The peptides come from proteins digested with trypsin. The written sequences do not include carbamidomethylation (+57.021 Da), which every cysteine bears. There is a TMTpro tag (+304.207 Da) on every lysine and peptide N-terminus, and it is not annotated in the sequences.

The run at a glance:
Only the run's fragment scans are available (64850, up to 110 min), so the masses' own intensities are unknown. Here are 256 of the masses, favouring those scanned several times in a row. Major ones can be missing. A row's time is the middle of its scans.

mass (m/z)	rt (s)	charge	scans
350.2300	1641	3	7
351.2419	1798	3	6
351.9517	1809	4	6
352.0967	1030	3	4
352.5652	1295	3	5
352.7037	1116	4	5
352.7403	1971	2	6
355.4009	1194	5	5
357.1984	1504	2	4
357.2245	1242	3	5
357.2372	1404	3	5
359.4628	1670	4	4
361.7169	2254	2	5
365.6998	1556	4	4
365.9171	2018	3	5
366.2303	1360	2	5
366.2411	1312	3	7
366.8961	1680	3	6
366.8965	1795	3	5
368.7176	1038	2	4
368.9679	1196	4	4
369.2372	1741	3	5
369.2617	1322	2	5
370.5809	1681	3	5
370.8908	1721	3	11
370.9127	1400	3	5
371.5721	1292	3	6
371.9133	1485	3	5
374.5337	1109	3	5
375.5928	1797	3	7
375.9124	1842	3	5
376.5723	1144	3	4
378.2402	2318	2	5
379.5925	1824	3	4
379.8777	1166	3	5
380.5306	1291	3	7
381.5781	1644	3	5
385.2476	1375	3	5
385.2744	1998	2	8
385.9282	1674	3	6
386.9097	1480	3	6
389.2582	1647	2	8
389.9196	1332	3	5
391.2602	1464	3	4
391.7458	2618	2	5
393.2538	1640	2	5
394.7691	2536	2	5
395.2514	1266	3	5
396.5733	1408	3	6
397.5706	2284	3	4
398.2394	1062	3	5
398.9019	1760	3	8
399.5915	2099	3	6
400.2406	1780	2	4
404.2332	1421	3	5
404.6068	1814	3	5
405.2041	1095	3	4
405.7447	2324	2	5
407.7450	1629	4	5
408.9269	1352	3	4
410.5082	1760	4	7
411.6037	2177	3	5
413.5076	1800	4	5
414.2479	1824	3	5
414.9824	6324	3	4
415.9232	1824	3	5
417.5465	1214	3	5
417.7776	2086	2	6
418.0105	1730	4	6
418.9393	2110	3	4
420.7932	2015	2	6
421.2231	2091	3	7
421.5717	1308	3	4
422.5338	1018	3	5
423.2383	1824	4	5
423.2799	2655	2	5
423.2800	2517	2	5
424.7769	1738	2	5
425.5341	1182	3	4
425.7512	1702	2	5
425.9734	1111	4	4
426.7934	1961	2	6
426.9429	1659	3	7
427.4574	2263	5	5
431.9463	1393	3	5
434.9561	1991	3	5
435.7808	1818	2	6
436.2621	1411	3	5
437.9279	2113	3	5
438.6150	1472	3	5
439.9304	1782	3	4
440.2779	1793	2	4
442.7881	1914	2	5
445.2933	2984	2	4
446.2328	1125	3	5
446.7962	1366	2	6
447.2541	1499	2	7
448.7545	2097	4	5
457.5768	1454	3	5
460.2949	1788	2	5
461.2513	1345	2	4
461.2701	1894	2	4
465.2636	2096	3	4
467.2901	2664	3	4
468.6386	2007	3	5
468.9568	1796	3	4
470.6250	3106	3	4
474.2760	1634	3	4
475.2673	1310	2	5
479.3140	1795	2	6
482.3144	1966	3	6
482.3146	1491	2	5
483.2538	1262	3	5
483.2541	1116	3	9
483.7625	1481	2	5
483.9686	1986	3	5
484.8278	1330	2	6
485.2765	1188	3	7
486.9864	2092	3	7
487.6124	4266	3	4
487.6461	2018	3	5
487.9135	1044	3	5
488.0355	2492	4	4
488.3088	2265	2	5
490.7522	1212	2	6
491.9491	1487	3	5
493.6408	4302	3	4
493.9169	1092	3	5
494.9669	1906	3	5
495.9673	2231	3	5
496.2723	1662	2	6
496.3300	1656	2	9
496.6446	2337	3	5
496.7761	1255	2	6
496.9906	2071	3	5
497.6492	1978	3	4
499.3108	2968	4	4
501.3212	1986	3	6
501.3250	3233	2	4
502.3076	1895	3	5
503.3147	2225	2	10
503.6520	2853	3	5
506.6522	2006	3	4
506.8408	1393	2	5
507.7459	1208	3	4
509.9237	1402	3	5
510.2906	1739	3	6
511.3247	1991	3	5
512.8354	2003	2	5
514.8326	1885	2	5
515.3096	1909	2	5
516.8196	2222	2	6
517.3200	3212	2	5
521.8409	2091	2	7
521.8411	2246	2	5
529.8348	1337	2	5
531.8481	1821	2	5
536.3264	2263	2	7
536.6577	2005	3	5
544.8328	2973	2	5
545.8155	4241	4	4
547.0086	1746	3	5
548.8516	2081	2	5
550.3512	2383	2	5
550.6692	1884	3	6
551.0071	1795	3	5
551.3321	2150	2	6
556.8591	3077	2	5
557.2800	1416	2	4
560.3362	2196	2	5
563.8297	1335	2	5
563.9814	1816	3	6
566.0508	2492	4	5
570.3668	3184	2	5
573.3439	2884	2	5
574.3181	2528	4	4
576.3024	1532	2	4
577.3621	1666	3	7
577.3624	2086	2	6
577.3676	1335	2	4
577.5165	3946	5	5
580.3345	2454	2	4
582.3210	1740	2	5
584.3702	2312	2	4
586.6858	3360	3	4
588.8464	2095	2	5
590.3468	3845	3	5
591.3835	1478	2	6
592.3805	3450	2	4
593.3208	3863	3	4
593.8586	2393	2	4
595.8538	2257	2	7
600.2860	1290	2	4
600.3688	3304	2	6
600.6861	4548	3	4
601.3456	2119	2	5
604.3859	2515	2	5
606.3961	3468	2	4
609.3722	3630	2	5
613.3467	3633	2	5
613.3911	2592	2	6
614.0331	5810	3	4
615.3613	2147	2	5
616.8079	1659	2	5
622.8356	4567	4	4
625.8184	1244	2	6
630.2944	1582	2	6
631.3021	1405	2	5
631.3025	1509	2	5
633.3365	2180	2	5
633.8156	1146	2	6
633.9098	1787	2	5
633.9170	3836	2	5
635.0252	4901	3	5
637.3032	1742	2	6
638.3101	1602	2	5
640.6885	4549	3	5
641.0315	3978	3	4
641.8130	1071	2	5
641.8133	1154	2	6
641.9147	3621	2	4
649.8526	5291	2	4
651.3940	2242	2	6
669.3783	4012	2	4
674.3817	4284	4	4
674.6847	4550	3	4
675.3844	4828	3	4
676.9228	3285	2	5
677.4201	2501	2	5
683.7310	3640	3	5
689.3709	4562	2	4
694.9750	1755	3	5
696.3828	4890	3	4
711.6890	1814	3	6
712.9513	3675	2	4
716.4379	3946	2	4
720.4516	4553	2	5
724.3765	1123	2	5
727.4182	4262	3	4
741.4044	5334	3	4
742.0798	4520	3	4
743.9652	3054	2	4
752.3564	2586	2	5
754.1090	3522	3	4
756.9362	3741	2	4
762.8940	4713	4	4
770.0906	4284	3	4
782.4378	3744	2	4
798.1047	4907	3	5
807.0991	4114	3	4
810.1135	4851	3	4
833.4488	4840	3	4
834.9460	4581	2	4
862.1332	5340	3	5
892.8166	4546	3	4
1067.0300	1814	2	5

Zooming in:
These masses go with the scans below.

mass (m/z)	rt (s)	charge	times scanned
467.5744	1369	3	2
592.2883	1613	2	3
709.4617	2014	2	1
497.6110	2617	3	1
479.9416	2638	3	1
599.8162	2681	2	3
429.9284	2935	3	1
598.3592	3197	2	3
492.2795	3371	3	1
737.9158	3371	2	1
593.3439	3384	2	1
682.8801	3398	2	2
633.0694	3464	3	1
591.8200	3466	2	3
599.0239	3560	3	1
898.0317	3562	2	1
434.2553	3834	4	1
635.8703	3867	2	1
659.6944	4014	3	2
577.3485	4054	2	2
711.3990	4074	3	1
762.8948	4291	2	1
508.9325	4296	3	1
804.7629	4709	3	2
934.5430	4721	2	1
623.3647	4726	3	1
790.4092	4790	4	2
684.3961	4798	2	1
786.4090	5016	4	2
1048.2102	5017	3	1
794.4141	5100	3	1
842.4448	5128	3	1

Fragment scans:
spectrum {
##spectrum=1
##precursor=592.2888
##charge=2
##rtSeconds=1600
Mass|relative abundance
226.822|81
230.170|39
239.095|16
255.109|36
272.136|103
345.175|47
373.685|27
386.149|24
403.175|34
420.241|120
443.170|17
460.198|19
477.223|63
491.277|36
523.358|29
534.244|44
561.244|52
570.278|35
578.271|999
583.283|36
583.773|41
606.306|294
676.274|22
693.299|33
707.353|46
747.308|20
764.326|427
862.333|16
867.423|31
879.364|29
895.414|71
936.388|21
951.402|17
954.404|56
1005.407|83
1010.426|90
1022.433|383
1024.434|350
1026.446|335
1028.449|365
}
Peaks accounted for: [(477.223, "y4"), (578.271, "y5 +T"), (693.299, "y6 +D"), (420.241, "b1 +D"), (491.277, "b2 +A"), (606.306, "b3 +D"), (707.353, "b4 +T"), (895.414, "b6 +GM"), (272.136, "y2-NH3"), (403.175, "y3-NH3"), (460.198, "y4-NH3"), (561.244, "y5-NH3"), (676.274, "y6-NH3"), (747.308, "y7-NH3"), (867.423, "a6"), (583.283, "prec-H2O 2+"), (583.773, "prec-NH3 2+")]
Proposed peptides:
- DADTGMNR 0.99

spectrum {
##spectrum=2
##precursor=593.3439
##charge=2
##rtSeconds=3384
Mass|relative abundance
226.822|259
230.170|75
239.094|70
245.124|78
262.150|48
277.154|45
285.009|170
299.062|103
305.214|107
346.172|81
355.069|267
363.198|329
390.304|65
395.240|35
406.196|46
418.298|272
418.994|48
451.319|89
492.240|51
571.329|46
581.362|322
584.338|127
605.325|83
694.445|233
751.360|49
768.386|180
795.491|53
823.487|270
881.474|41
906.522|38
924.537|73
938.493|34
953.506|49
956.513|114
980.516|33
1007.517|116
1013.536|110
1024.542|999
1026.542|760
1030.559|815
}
Peaks accounted for: [(262.150, "y2 +SR"), (363.198, "y3 +T"), (492.240, "y4 +E"), (605.325, "y5 +L"), (768.386, "y6 +Y"), (418.298, "b1 +L"), (581.362, "b2 +Y"), (694.445, "b3 +L"), (823.487, "b4 +E"), (924.537, "b5 +T"), (245.124, "y2-NH3"), (346.172, "y3-NH3"), (751.360, "y6-NH3"), (906.522, "b5-H2O"), (390.304, "a1"), (795.491, "a4"), (584.338, "prec-H2O 2+"), (406.196, "int YLE"), (305.214, "cleaved tag")]
Proposed peptides:
- LYLETSR 0.99

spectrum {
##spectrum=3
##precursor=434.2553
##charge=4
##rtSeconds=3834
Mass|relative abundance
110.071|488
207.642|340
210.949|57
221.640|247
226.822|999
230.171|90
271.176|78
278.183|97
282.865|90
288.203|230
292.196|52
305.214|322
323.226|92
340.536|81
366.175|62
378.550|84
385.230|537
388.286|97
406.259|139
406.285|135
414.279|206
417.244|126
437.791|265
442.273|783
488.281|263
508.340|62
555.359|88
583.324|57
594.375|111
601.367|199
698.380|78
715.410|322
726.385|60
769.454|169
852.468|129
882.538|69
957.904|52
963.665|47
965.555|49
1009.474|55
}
Peaks accounted for: [(288.203, "y2 +LR"), (417.244, "y3 +E"), (488.281, "y4 +A"), (601.367, "y5 +L"), (715.410, "y6 +N"), (852.468, "y7 +H"), (965.555, "y8 +I"), (442.273, "b1 +H"), (221.640, "b1 2+"), (555.359, "b2 +I"), (278.183, "b2 2+"), (769.454, "b4 +VD"), (385.230, "b4 2+"), (882.538, "b5 +I"), (340.536, "b6 3+ +H"), (378.550, "b7 3+ +N"), (271.176, "y2-NH3"), (698.380, "y6-NH3"), (414.279, "a1"), (366.175, "int DIH"), (110.071, "immonium H"), (305.214, "cleaved tag")]
Proposed peptides:
- HIVDIHNLAELR 0.99

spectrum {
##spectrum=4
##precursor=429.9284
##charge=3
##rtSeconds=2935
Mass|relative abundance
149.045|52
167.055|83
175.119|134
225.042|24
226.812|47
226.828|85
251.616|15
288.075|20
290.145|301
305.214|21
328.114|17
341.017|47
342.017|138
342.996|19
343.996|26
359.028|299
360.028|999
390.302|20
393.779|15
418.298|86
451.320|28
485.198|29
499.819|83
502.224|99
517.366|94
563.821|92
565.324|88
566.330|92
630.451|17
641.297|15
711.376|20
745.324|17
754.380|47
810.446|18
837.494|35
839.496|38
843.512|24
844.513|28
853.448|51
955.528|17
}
Peaks accounted for: [(175.119, "y1 +R"), (290.145, "y2 +D"), (502.224, "y4 +PD"), (251.616, "y4 2+"), (418.298, "b1 +L"), (517.366, "b2 +V"), (630.451, "b3 +I"), (393.779, "b4 2+ +R"), (499.819, "b6 2+ +PD"), (485.198, "y4-NH3"), (641.297, "y5-NH3"), (754.380, "y6-NH3"), (853.448, "y7-NH3"), (390.302, "a1"), (328.114, "int PDD"), (305.214, "cleaved tag")]
Proposed peptides:
- LVIRPDDR 0.99

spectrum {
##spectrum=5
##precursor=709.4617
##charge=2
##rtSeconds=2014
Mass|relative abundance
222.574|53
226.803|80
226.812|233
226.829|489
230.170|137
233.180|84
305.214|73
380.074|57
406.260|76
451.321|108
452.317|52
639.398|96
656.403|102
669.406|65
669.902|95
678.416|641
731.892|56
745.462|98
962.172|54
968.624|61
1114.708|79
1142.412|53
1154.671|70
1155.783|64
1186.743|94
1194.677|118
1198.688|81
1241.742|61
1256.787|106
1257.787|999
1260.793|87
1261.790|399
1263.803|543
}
Peaks accounted for: no ion series assigned
Proposed peptides: no confident match

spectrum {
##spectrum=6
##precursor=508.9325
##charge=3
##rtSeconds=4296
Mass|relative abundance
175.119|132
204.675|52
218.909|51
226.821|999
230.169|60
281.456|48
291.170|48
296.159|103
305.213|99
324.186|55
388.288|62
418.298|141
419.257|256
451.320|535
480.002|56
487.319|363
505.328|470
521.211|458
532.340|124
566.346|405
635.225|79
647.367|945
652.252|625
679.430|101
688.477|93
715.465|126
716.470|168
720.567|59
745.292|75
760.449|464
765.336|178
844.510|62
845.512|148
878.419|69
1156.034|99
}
Peaks accounted for: [(175.119, "y1 +R"), (521.211, "y4 +GCE"), (652.252, "y5 +M"), (765.336, "y6 +I"), (878.419, "y7 +L"), (419.257, "b1 +N"), (532.340, "b2 +L"), (647.367, "b3 +D"), (760.449, "b4 +L"), (635.225, "y5-NH3"), (305.213, "cleaved tag")]
Proposed peptides:
- NLDLIMGCER 0.99

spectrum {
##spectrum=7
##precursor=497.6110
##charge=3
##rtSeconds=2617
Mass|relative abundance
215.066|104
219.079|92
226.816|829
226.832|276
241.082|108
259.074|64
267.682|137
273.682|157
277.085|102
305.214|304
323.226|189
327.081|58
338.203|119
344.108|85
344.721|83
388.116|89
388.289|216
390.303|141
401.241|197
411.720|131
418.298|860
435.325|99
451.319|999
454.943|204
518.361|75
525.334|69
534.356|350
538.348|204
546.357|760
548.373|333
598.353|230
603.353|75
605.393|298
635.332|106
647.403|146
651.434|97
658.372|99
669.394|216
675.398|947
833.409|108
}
Peaks accounted for: [(451.319, "y1 +K"), (598.353, "y2 +M[+15.9949]"), (669.394, "y3 +A"), (418.298, "b1 +L"), (546.357, "b2 +Q"), (675.398, "b3 +E"), (534.356, "y2-CH4SO"), (605.393, "y3-CH4SO"), (658.372, "b3-NH3"), (390.303, "a1"), (518.361, "a2"), (647.403, "a3"), (219.079, "int M[+15.9949]A"), (259.074, "int EM[+15.9949]-H2O"), (277.085, "int EM[+15.9949]"), (305.214, "cleaved tag")]
Proposed peptides:
- LQEM[+15.9949]AM[+15.9949]K 0.99

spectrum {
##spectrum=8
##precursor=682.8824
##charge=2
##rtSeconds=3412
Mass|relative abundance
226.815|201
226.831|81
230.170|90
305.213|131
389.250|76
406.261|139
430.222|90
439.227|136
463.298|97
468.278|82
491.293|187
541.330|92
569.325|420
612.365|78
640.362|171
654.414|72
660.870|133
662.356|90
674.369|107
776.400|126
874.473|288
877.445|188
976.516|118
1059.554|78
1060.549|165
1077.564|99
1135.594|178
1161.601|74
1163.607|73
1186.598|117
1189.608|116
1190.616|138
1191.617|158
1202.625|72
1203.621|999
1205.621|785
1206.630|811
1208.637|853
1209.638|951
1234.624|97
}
Peaks accounted for: [(389.250, "y3 +TIR"), (874.473, "y8"), (491.293, "b1 +W"), (662.356, "b3 +GN"), (776.400, "b4 +N"), (877.445, "b5 +T"), (976.516, "b6 +V"), (1077.564, "b7 +T"), (1059.554, "b7-H2O"), (463.298, "a1"), (674.369, "prec-NH3 2+"), (305.213, "cleaved tag")]
Proposed peptides:
- WGNNTVTIR 0.99

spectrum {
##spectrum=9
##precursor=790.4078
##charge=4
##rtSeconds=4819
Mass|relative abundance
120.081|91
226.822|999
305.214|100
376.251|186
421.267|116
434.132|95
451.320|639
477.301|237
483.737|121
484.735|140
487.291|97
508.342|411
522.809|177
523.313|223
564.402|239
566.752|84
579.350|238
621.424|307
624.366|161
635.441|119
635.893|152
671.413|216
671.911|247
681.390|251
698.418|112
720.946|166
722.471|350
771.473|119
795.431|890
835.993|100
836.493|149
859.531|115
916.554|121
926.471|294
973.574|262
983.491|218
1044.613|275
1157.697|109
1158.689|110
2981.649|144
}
Peaks accounted for: [(451.320, "y1 +K"), (508.342, "y2 +G"), (621.424, "y3 +L"), (722.471, "y4 +T"), (859.531, "y5 +H"), (916.554, "y6 +G"), (973.574, "y7 +G"), (487.291, "y7 2+"), (1044.613, "y8 +A"), (522.809, "y8 2+"), (1157.697, "y9 +I"), (579.350, "y9 2+"), (635.893, "y10 2+ +L"), (671.413, "y11 2+ +A"), (720.946, "y12 2+ +V"), (771.473, "y13 2+ +T"), (835.993, "y14 2+ +E"), (376.251, "b1 +A"), (477.301, "b2 +T"), (624.366, "b3 +F"), (681.390, "b4 +G"), (795.431, "b5 +N"), (926.471, "b6 +M"), (983.491, "b7 +G"), (421.267, "y5-H2O 2+"), (434.132, "int GM[+15.9949]ND"), (120.081, "immonium F"), (305.214, "cleaved tag"), (523.313, "y8 2+ M+1"), (671.911, "y11 2+ M+1"), (836.493, "y14 2+ M+1")]
Proposed peptides:
- ATFGNMGM[+15.9949]NDEETVALIAGGHTLGK 0.99

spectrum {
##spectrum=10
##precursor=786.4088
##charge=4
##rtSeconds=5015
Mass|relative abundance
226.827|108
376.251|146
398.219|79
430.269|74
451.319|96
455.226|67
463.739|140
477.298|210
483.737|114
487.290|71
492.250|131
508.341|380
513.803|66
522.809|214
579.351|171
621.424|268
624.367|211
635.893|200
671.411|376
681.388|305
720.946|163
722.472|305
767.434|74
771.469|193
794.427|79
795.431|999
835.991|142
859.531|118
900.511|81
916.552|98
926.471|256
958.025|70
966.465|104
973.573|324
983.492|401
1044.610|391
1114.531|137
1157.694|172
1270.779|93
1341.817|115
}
Compared with scan 9, the neutral mass is about 16.00 Da lighter. Shared peaks include that scan's y8 2+, y9, y9 2+, y10 2+, y11 2+, y12 2+, y13 2+ and y14 2+.
Peaks accounted for: [(451.319, "y1 +K"), (508.341, "y2 +G"), (621.424, "y3 +L"), (722.472, "y4 +T"), (859.531, "y5 +H"), (430.269, "y5 2+"), (916.552, "y6 +G"), (973.573, "y7 +G"), (487.290, "y7 2+"), (1044.610, "y8 +A"), (522.809, "y8 2+"), (1157.694, "y9 +I"), (579.351, "y9 2+"), (1270.779, "y10 +L"), (635.893, "y10 2+"), (1341.817, "y11 +A"), (671.411, "y11 2+"), (720.946, "y12 2+ +V"), (771.469, "y13 2+ +T"), (835.991, "y14 2+ +E"), (900.511, "y15 2+ +E"), (958.025, "y16 2+ +D"), (376.251, "b1 +A"), (477.298, "b2 +T"), (624.367, "b3 +F"), (681.388, "b4 +G"), (795.431, "b5 +N"), (926.471, "b6 +M"), (983.492, "b7 +G"), (1114.531, "b8 +M"), (513.803, "y8-H2O 2+"), (966.465, "b7-NH3"), (767.434, "a5")]
Proposed peptides:
- ATFGNMGMNDEETVALIAGGHTLGK 0.99

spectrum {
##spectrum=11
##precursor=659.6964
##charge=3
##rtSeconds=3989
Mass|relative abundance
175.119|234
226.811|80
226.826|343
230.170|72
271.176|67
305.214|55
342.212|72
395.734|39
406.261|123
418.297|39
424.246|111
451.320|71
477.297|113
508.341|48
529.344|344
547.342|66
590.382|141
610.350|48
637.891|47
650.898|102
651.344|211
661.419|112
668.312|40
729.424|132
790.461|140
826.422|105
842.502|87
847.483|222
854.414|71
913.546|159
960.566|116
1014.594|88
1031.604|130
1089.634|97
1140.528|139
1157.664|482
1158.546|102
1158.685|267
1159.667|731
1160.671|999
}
Peaks accounted for: no ion series assigned
Proposed peptides: no reliable match

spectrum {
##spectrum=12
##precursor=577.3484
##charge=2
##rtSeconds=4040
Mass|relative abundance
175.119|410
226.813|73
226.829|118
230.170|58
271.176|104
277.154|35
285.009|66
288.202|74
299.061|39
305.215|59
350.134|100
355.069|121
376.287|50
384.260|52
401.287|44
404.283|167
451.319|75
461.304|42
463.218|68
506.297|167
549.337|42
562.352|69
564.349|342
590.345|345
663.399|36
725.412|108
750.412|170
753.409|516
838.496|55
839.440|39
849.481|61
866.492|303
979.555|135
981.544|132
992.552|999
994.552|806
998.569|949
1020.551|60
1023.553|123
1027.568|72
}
Peaks accounted for: [(175.119, "y1 +R"), (288.202, "y2 +L"), (401.287, "y3 +L"), (564.349, "y4 +Y"), (750.412, "y6 +GE"), (404.283, "b1 +V"), (461.304, "b2 +G"), (590.345, "b3 +E"), (753.409, "b4 +Y"), (866.492, "b5 +L"), (271.176, "y2-NH3"), (384.260, "y3-NH3"), (376.287, "a1"), (562.352, "a3"), (725.412, "a4"), (838.496, "a5"), (350.134, "int GEY"), (463.218, "int GEYL"), (305.215, "cleaved tag")]
Proposed peptides:
- VGEYLLR 0.99

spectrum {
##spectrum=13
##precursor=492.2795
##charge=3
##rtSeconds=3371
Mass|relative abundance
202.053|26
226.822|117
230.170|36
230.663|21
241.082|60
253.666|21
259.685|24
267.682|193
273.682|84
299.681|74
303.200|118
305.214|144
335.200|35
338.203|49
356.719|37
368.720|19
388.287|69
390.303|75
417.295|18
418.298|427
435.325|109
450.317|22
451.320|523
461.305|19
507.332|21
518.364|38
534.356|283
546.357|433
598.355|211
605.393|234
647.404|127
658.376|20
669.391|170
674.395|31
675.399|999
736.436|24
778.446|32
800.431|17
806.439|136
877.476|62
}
Relative to scan 7, the neutral mass is about 15.99 Da lighter. Recurring here: that scan's b1, b2, b3, y1, y2 and y3.
Peaks accounted for: [(451.320, "y1 +K"), (598.355, "y2 +M[+15.9949]"), (299.681, "y2 2+"), (669.391, "y3 +A"), (335.200, "y3 2+"), (800.431, "y4 +M"), (418.298, "b1 +L"), (546.357, "b2 +Q"), (675.399, "b3 +E"), (806.439, "b4 +M"), (877.476, "b5 +A"), (534.356, "y2-CH4SO"), (267.682, "y2-CH4SO 2+"), (605.393, "y3-CH4SO"), (303.200, "y3-CH4SO 2+"), (736.436, "y4-CH4SO"), (658.376, "b3-NH3"), (390.303, "a1"), (518.364, "a2"), (647.404, "a3"), (778.446, "a4"), (305.214, "cleaved tag")]
Proposed peptides:
- LQEMAM[+15.9949]K 0.99

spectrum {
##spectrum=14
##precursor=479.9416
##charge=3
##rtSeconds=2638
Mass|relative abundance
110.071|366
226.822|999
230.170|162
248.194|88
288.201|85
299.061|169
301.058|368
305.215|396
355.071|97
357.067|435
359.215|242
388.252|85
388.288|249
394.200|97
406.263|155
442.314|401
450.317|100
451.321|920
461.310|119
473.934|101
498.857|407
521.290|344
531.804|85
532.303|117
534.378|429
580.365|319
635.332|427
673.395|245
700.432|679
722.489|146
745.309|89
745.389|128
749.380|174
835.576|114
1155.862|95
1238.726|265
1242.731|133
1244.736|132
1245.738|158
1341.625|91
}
Peaks accounted for: no ion series assigned
Proposed peptides: no peptide assigned

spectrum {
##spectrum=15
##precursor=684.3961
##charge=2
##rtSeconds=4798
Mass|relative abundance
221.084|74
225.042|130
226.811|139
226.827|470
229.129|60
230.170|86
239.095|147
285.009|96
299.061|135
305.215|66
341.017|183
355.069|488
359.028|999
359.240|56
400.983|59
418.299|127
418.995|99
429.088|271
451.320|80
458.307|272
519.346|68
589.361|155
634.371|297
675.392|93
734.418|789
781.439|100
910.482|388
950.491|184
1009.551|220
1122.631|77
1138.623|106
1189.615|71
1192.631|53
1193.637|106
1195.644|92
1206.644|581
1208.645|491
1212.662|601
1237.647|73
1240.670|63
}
Peaks accounted for: [(359.240, "y3 +LAR"), (458.307, "y4 +V"), (734.418, "y6 +FE"), (950.491, "y8 +TD"), (418.299, "b1 +L"), (519.346, "b2 +T"), (634.371, "b3 +D"), (781.439, "b4 +F"), (910.482, "b5 +E"), (1009.551, "b6 +V"), (1122.631, "b7 +L"), (229.129, "y2-NH3"), (675.392, "prec-H2O 2+"), (305.215, "cleaved tag")]
Proposed peptides:
- LTDFEVLAR 0.99

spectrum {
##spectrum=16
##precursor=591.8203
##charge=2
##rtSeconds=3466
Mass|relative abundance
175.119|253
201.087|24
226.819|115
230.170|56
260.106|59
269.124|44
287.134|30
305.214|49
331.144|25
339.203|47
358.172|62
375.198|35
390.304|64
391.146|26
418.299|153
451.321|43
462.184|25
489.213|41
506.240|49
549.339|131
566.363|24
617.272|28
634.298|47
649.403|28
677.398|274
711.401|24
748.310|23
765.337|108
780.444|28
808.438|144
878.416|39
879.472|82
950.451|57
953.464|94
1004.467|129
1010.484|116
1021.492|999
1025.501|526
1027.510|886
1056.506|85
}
Peaks accounted for: [(175.119, "y1 +R"), (375.198, "y3 +AE"), (506.240, "y4 +M"), (634.298, "y5 +Q"), (765.337, "y6 +M"), (418.299, "b1 +L"), (549.339, "b2 +M"), (677.398, "b3 +Q"), (808.438, "b4 +M"), (879.472, "b5 +A"), (287.134, "y2-NH3"), (358.172, "y3-NH3"), (489.213, "y4-NH3"), (617.272, "y5-NH3"), (748.310, "y6-NH3"), (390.304, "a1"), (649.403, "a3"), (780.444, "a4"), (331.144, "int QMA"), (391.146, "int MQM"), (462.184, "int MQMA"), (305.214, "cleaved tag")]
Proposed peptides:
- LMQMAER 0.99

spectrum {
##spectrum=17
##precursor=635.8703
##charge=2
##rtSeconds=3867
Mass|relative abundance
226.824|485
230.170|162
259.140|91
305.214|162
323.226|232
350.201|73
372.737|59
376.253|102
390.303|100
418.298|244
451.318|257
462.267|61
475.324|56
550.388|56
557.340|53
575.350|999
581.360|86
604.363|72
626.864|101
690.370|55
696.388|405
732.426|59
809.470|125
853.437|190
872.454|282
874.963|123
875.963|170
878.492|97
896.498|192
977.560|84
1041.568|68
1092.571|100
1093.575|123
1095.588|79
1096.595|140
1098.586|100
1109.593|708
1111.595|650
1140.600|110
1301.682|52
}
Peaks accounted for: [(462.267, "y4"), (575.350, "y5 +L"), (690.370, "y6 +D"), (853.437, "y7 +Y"), (418.298, "b1 +I"), (581.360, "b2 +Y"), (696.388, "b3 +D"), (809.470, "b4 +L"), (896.498, "b5 +S"), (259.140, "y2-NH3"), (557.340, "y5-H2O"), (878.492, "b5-H2O"), (977.560, "b6-H2O"), (390.303, "a1"), (626.864, "prec-H2O 2+"), (305.214, "cleaved tag")]
Proposed peptides:
- IYDLSVTR 0.99

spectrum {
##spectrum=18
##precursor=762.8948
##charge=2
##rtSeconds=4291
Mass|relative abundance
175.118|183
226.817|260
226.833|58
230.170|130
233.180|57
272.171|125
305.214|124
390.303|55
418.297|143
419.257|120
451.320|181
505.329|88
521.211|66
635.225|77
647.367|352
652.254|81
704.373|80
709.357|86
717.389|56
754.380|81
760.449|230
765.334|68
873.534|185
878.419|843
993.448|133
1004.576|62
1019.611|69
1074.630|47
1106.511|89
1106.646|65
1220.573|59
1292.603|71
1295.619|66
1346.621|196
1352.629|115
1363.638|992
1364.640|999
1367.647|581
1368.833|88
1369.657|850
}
The same neutral mass as scan 6, in a different charge state and at about the same time. The peaks in common include scan 6's b1, b3, b4, y1, y4, y5, y6 and y7.
Peaks accounted for: [(175.118, "y1 +R"), (521.211, "y4 +GCE"), (652.254, "y5 +M"), (765.334, "y6 +I"), (878.419, "y7 +L"), (993.448, "y8 +D"), (419.257, "b1 +N"), (647.367, "b3 +LD"), (760.449, "b4 +L"), (873.534, "b5 +I"), (1004.576, "b6 +M"), (635.225, "y5-NH3"), (754.380, "prec-NH3 2+"), (305.214, "cleaved tag")]
Proposed peptides:
- NLDLIMGCER 0.99

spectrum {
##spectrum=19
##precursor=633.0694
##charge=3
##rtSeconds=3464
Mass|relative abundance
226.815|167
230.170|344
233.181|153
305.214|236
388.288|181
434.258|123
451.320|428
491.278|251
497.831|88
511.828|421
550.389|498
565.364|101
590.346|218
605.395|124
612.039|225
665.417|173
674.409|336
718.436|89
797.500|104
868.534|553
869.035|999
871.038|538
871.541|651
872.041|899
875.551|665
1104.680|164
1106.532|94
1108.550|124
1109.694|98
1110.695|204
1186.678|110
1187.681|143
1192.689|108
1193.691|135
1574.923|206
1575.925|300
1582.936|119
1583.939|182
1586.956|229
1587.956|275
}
Peaks accounted for: [(451.320, "y1 +K"), (550.389, "y2 +V"), (665.417, "y3 +D"), (875.551, "y5 +PL"), (491.278, "b2 +GE"), (590.346, "b3 +V"), (511.828, "b4 2+ +K"), (674.409, "b7 2+ +PLD"), (305.214, "cleaved tag")]
Proposed peptides:
- GEVKPLDVK 0.98

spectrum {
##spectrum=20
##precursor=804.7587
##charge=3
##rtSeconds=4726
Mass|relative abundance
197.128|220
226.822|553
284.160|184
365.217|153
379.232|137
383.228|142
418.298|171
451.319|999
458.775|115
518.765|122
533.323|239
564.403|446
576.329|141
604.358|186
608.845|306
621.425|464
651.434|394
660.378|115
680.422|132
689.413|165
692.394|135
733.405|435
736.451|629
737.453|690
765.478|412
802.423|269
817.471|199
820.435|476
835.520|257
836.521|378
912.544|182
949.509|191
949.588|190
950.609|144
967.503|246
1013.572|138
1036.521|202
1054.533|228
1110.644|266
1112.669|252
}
Peaks accounted for: [(451.319, "y1 +K"), (564.403, "y2 +L"), (651.434, "y3 +S"), (765.478, "y4 +N"), (912.544, "y5 +F"), (1110.644, "y7 +PT"), (418.298, "b1 +I"), (533.323, "b2 +D"), (604.358, "b3 +A"), (733.405, "b4 +E"), (820.435, "b5 +S"), (967.503, "b6 +F"), (1054.533, "b7 +S"), (802.423, "b5-H2O"), (1036.521, "b7-H2O")]
Proposed peptides:
- IDAESFSM[+15.9949]TPTFNSLK 0.99

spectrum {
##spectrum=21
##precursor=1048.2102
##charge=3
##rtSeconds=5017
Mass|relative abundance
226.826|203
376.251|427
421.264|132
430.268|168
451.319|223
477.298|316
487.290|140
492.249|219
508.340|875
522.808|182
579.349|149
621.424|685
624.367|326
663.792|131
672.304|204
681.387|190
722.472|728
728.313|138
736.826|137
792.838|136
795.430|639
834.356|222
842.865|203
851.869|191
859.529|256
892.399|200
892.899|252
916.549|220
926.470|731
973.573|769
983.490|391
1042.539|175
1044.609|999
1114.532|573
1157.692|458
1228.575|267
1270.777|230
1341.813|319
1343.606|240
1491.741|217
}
Same neutral mass as scan 10, at another charge and at about the same time. The peaks in common include scan 10's y7, y7 2+, y8, y8 2+, y9, y9 2+, y10 and y11.
Peaks accounted for: [(451.319, "y1 +K"), (508.340, "y2 +G"), (621.424, "y3 +L"), (722.472, "y4 +T"), (859.529, "y5 +H"), (430.268, "y5 2+"), (916.549, "y6 +G"), (973.573, "y7 +G"), (487.290, "y7 2+"), (1044.609, "y8 +A"), (522.808, "y8 2+"), (1157.692, "y9 +I"), (579.349, "y9 2+"), (1270.777, "y10 +L"), (1341.813, "y11 +A"), (376.251, "b1 +A"), (477.298, "b2 +T"), (624.367, "b3 +F"), (681.387, "b4 +G"), (795.430, "b5 +N"), (926.470, "b6 +M"), (983.490, "b7 +G"), (1114.532, "b8 +M"), (1228.575, "b9 +N"), (1343.606, "b10 +D"), (421.264, "y5-H2O 2+"), (1042.539, "prec-NH3 3+")]
Proposed peptides:
- ATFGNMGMNDEETVALIAGGHTLGK 0.99

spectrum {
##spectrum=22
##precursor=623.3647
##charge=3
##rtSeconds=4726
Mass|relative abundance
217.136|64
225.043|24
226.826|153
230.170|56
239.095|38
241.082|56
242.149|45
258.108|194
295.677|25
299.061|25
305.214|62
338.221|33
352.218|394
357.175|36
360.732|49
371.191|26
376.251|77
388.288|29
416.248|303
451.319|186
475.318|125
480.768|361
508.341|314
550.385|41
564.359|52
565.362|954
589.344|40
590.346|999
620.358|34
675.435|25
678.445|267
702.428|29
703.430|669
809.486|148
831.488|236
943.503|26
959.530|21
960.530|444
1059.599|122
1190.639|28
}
Peaks accounted for: [(451.319, "y1 +K"), (508.341, "y2 +G"), (565.362, "y3 +G"), (678.445, "y4 +I"), (809.486, "y5 +M"), (376.251, "b1 +A"), (475.318, "b2 +V"), (590.346, "b3 +D"), (703.430, "b4 +I"), (831.488, "b5 +Q"), (960.530, "b6 +E"), (1059.599, "b7 +V"), (1190.639, "b8 +M"), (943.503, "b6-NH3"), (675.435, "a4"), (242.149, "int IQ"), (258.108, "int QE"), (357.175, "int DIQ"), (371.191, "int IQE"), (305.214, "cleaved tag")]
Proposed peptides:
- AVDIQEVMIGGK 0.99

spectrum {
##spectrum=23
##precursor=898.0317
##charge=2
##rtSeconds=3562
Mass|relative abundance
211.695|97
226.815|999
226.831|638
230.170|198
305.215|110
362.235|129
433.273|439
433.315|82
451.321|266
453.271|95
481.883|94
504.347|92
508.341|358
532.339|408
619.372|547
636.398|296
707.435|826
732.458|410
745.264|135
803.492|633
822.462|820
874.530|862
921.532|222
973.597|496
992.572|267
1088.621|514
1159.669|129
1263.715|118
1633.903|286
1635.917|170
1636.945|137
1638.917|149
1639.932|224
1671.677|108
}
Peaks accounted for: [(451.321, "y1 +K"), (508.341, "y2 +G"), (636.398, "y3 +Q"), (707.435, "y4 +A"), (822.462, "y5 +N[+0.9840]"), (921.532, "y6 +V"), (992.572, "y7 +A"), (1263.715, "y10 +SLA"), (362.235, "b1 +G"), (433.273, "b2 +A"), (532.339, "b3 +V"), (619.372, "b4 +S"), (732.458, "b5 +L"), (803.492, "b6 +A"), (874.530, "b7 +A"), (973.597, "b8 +V"), (1088.621, "b9 +N[+0.9840]"), (1159.669, "b10 +A"), (504.347, "a3"), (305.215, "cleaved tag")]
Proposed peptides:
- GAVSLAAVN[+0.9840]AQGK 0.99

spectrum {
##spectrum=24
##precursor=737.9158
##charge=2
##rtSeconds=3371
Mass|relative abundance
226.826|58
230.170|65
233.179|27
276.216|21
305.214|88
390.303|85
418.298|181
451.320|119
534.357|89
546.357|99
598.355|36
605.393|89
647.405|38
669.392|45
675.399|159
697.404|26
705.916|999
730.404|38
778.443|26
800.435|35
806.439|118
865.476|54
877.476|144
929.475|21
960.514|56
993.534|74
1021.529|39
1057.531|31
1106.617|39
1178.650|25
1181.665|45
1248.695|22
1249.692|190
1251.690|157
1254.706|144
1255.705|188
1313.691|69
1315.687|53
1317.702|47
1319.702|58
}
Same neutral mass as scan 13, in a different charge state and at about the same time. Recurring here: scan 13's b2, b3, b4, b5, y1, y2, y3 and y4.
Peaks accounted for: [(451.320, "y1 +K"), (598.355, "y2 +M[+15.9949]"), (669.392, "y3 +A"), (800.435, "y4 +M"), (929.475, "y5 +E"), (1057.531, "y6 +Q"), (418.298, "b1 +L"), (546.357, "b2 +Q"), (675.399, "b3 +E"), (806.439, "b4 +M"), (877.476, "b5 +A"), (534.357, "y2-CH4SO"), (605.393, "y3-CH4SO"), (865.476, "y5-CH4SO"), (993.534, "y6-CH4SO"), (960.514, "b6-CH4SO"), (390.303, "a1"), (647.405, "a3"), (778.443, "a4"), (705.916, "prec-CH4SO 2+"), (305.214, "cleaved tag")]
Proposed peptides:
- LQEMAM[+15.9949]K 0.99

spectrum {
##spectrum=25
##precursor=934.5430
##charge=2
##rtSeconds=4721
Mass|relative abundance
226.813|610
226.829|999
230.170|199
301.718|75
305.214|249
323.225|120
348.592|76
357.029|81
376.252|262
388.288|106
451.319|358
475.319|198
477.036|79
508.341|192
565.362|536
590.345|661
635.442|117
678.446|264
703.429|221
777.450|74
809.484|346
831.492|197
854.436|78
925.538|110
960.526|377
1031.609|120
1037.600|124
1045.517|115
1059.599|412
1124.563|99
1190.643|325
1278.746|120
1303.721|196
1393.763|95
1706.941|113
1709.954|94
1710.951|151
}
The same neutral mass as scan 22, at another charge and at about the same time. Recurring here: that scan's b6, b7, b8, y1, y2, y3, y4 and y5.
Peaks accounted for: [(451.319, "y1 +K"), (508.341, "y2 +G"), (565.362, "y3 +G"), (678.446, "y4 +I"), (809.484, "y5 +M"), (1037.600, "y7 +EV"), (1278.746, "y9 +IQ"), (1393.763, "y10 +D"), (376.252, "b1 +A"), (475.319, "b2 +V"), (590.345, "b3 +D"), (703.429, "b4 +I"), (831.492, "b5 +Q"), (960.526, "b6 +E"), (1059.599, "b7 +V"), (1190.643, "b8 +M"), (1303.721, "b9 +I"), (1031.609, "a7"), (925.538, "prec-H2O 2+"), (305.214, "cleaved tag")]
Proposed peptides:
- AVDIQEVMIGGK 0.99

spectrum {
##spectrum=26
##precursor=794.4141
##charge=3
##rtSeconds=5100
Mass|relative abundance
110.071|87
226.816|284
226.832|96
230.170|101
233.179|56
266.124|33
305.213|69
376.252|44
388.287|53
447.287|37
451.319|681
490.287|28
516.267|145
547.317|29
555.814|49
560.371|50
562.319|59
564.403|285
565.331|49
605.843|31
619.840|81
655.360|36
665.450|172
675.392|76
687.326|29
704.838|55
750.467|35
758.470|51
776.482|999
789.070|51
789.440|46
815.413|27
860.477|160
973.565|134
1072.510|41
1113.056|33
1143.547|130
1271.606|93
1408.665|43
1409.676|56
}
Peaks accounted for: [(516.267, "y4"), (815.413, "y7 +LAN[+0.9840]"), (1072.510, "y9 +QE"), (1143.547, "y10 +A"), (1271.606, "y11 +Q"), (1408.665, "y12 +H"), (704.838, "y12 2+"), (376.252, "b1 +A"), (447.287, "b2 +A"), (560.371, "b3 +I"), (675.392, "b4 +D"), (789.440, "b5 +N"), (860.477, "b6 +A"), (973.565, "b7 +I"), (555.814, "b8 2+ +H"), (619.840, "b9 2+ +Q"), (655.360, "b10 2+ +A"), (110.071, "immonium H"), (305.213, "cleaved tag"), (1409.676, "y12 M+1")]
Proposed peptides:
- AAIDNAIHQAQELAN[+0.9840]GFHR 0.98

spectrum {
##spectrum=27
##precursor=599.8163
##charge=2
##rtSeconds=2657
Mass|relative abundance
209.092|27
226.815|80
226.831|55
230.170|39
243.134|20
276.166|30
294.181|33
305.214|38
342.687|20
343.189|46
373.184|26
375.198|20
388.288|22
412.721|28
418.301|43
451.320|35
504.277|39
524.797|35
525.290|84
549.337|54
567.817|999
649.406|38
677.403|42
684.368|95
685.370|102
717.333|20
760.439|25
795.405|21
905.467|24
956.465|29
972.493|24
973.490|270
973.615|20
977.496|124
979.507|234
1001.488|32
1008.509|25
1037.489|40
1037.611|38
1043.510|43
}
Compared with scan 16, this peptide measures about 15.99 Da heavier. Shared peaks include scan 16's b1, b2, b3 and y3.
Peaks accounted for: [(375.198, "y3 +AER"), (418.301, "b1 +L"), (549.337, "b2 +M"), (677.403, "b3 +Q"), (717.333, "y6-CH4SO"), (760.439, "b4-CH4SO"), (649.406, "a3"), (567.817, "prec-CH4SO 2+"), (305.214, "cleaved tag")]
Proposed peptides:
- LMQM[+15.9949]AER 0.90

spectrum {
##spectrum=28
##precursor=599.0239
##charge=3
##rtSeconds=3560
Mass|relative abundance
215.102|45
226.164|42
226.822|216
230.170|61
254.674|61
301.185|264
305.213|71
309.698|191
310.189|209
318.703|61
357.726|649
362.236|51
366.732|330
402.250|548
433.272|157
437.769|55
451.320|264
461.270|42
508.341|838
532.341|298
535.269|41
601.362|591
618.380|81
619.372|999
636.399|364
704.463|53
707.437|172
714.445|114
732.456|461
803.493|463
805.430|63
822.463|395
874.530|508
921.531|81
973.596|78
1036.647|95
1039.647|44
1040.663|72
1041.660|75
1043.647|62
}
Same neutral mass as scan 23, at another charge and at about the same time. Recurring here: scan 23's b7, b8, y1, y2, y3, y4, y5 and y6.
Peaks accounted for: [(451.320, "y1 +K"), (226.164, "y1 2+"), (508.341, "y2 +G"), (254.674, "y2 2+"), (636.399, "y3 +Q"), (318.703, "y3 2+"), (707.437, "y4 +A"), (822.463, "y5 +N[+0.9840]"), (921.531, "y6 +V"), (461.270, "y6 2+"), (362.236, "b1 +G"), (433.272, "b2 +A"), (532.341, "b3 +V"), (619.372, "b4 +S"), (732.456, "b5 +L"), (803.493, "b6 +A"), (874.530, "b7 +A"), (973.596, "b8 +V"), (310.189, "y3-NH3 2+"), (805.430, "y5-NH3"), (601.362, "b4-H2O"), (714.445, "b5-H2O"), (704.463, "a5"), (215.102, "int VN[+0.9840]"), (305.213, "cleaved tag")]
Proposed peptides:
- GAVSLAAVN[+0.9840]AQGK 0.99

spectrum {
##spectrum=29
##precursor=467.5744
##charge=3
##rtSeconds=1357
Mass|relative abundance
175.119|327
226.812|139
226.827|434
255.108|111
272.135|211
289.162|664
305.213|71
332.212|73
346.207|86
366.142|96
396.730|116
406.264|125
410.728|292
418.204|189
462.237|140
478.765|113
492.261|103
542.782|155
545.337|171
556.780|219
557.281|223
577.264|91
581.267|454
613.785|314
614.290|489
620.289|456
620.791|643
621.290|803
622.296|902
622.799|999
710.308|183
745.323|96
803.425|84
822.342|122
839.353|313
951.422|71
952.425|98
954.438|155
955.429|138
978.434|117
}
Peaks accounted for: [(175.119, "y1 +R"), (289.162, "y2 +N"), (418.204, "y3 +E"), (581.267, "y4 +Y"), (710.308, "y5 +E"), (839.353, "y6 +E"), (406.264, "b1 +T"), (346.207, "b3 2+ +RE"), (410.728, "b4 2+ +E"), (492.261, "b5 2+ +Y"), (556.780, "b6 2+ +E"), (272.135, "y2-NH3"), (978.434, "y7-NH3"), (545.337, "b2-NH3"), (803.425, "b4-NH3"), (305.213, "cleaved tag"), (557.281, "b6 2+ M+1")]
Proposed peptides:
- TREEYENR 0.99

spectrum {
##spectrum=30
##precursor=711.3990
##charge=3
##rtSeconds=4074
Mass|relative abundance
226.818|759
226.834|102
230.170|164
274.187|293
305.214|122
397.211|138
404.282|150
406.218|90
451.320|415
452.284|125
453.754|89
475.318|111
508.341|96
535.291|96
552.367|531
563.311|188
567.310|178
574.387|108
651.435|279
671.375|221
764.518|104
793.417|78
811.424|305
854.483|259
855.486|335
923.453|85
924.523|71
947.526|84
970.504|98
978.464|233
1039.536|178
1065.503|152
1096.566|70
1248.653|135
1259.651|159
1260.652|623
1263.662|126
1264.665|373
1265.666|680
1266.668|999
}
Peaks accounted for: [(451.320, "y1 +K"), (552.367, "y2 +T"), (651.435, "y3 +V"), (764.518, "y4 +L"), (563.311, "b3 +SGN"), (811.424, "b5 +FT"), (1039.536, "b7 +LD"), (1096.566, "b8 +G"), (793.417, "b5-H2O"), (305.214, "cleaved tag")]
Proposed peptides:
- SGNFTLDGSGQLVTK 0.99

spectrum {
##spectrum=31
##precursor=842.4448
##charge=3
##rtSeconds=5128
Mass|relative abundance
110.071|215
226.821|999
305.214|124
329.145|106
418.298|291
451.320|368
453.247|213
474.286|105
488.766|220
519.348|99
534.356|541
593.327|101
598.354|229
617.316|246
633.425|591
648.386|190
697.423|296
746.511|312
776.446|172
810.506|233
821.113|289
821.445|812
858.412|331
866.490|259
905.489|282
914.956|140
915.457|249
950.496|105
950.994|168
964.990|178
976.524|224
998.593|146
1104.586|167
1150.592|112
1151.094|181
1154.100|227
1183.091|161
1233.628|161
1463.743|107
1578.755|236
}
Peaks accounted for: [(451.320, "y1 +K"), (598.354, "y2 +M[+15.9949]"), (697.423, "y3 +V"), (810.506, "y4 +L"), (474.286, "y5 2+ +H"), (418.298, "b1 +I"), (519.348, "b2 +T"), (648.386, "b3 +E"), (776.446, "b4 +Q"), (905.489, "b5 +E"), (976.524, "b6 +A"), (1104.586, "b7 +Q"), (1233.628, "b8 +E"), (1463.743, "b10 +MV"), (1578.755, "b11 +D"), (858.412, "b12 2+ +H"), (914.956, "b13 2+ +L"), (534.356, "y2-CH4SO"), (633.425, "y3-CH4SO"), (746.511, "y4-CH4SO"), (998.593, "y6-CH4SO"), (821.113, "prec-CH4SO 3+"), (329.145, "int QEA"), (110.071, "immonium H"), (305.214, "cleaved tag"), (821.445, "prec-CH4SO 3+ M+1"), (915.457, "b13 2+ M+1")]
Proposed peptides:
- ITEQEAQEMVDHLVM[+15.9949]K 0.99

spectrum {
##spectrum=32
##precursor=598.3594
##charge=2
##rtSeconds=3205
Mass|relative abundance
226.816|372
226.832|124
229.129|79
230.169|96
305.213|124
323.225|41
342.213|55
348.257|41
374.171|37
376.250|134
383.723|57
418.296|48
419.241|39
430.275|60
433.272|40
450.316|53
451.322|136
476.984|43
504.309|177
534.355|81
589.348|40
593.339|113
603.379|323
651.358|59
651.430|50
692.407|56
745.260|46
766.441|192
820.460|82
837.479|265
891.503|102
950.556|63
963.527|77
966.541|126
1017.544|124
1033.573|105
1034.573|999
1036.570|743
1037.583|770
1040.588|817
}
Peaks accounted for: [(430.275, "y4"), (593.339, "y5 +Y"), (692.407, "y6 +V"), (820.460, "y7 +Q"), (376.250, "b1 +A"), (504.309, "b2 +Q"), (603.379, "b3 +V"), (766.441, "b4 +Y"), (837.479, "b5 +A"), (950.556, "b6 +L"), (229.129, "y2-NH3"), (342.213, "y3-NH3"), (348.257, "a1"), (589.348, "prec-H2O 2+"), (305.213, "cleaved tag")]
Proposed peptides:
- AQVYALAR 0.99

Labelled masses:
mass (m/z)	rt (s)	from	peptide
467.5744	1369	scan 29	TREEYENR
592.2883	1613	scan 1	DADTGMNR
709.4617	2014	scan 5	not assigned
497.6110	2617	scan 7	LQEM[+15.9949]AM[+15.9949]K
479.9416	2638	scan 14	not assigned
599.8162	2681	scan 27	LMQM[+15.9949]AER
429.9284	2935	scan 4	LVIRPDDR
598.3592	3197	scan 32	AQVYALAR
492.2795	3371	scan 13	LQEMAM[+15.9949]K
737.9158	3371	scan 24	LQEMAM[+15.9949]K
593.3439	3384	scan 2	LYLETSR
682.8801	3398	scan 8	WGNNTVTIR
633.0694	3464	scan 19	GEVKPLDVK
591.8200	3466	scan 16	LMQMAER
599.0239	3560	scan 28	GAVSLAAVN[+0.9840]AQGK
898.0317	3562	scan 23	GAVSLAAVN[+0.9840]AQGK
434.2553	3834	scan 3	HIVDIHNLAELR
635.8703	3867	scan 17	IYDLSVTR
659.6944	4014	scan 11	not assigned
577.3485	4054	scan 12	VGEYLLR
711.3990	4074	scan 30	SGNFTLDGSGQLVTK
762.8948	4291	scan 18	NLDLIMGCER
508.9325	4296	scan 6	NLDLIMGCER
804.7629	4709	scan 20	IDAESFSM[+15.9949]TPTFNSLK
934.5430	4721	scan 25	AVDIQEVMIGGK
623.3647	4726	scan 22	AVDIQEVMIGGK
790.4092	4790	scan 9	ATFGNMGM[+15.9949]NDEETVALIAGGHTLGK
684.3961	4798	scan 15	LTDFEVLAR
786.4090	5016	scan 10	ATFGNMGMNDEETVALIAGGHTLGK
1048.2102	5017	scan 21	ATFGNMGMNDEETVALIAGGHTLGK
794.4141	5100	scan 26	AAIDNAIHQAQELAN[+0.9840]GFHR
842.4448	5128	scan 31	ITEQEAQEMVDHLVM[+15.9949]K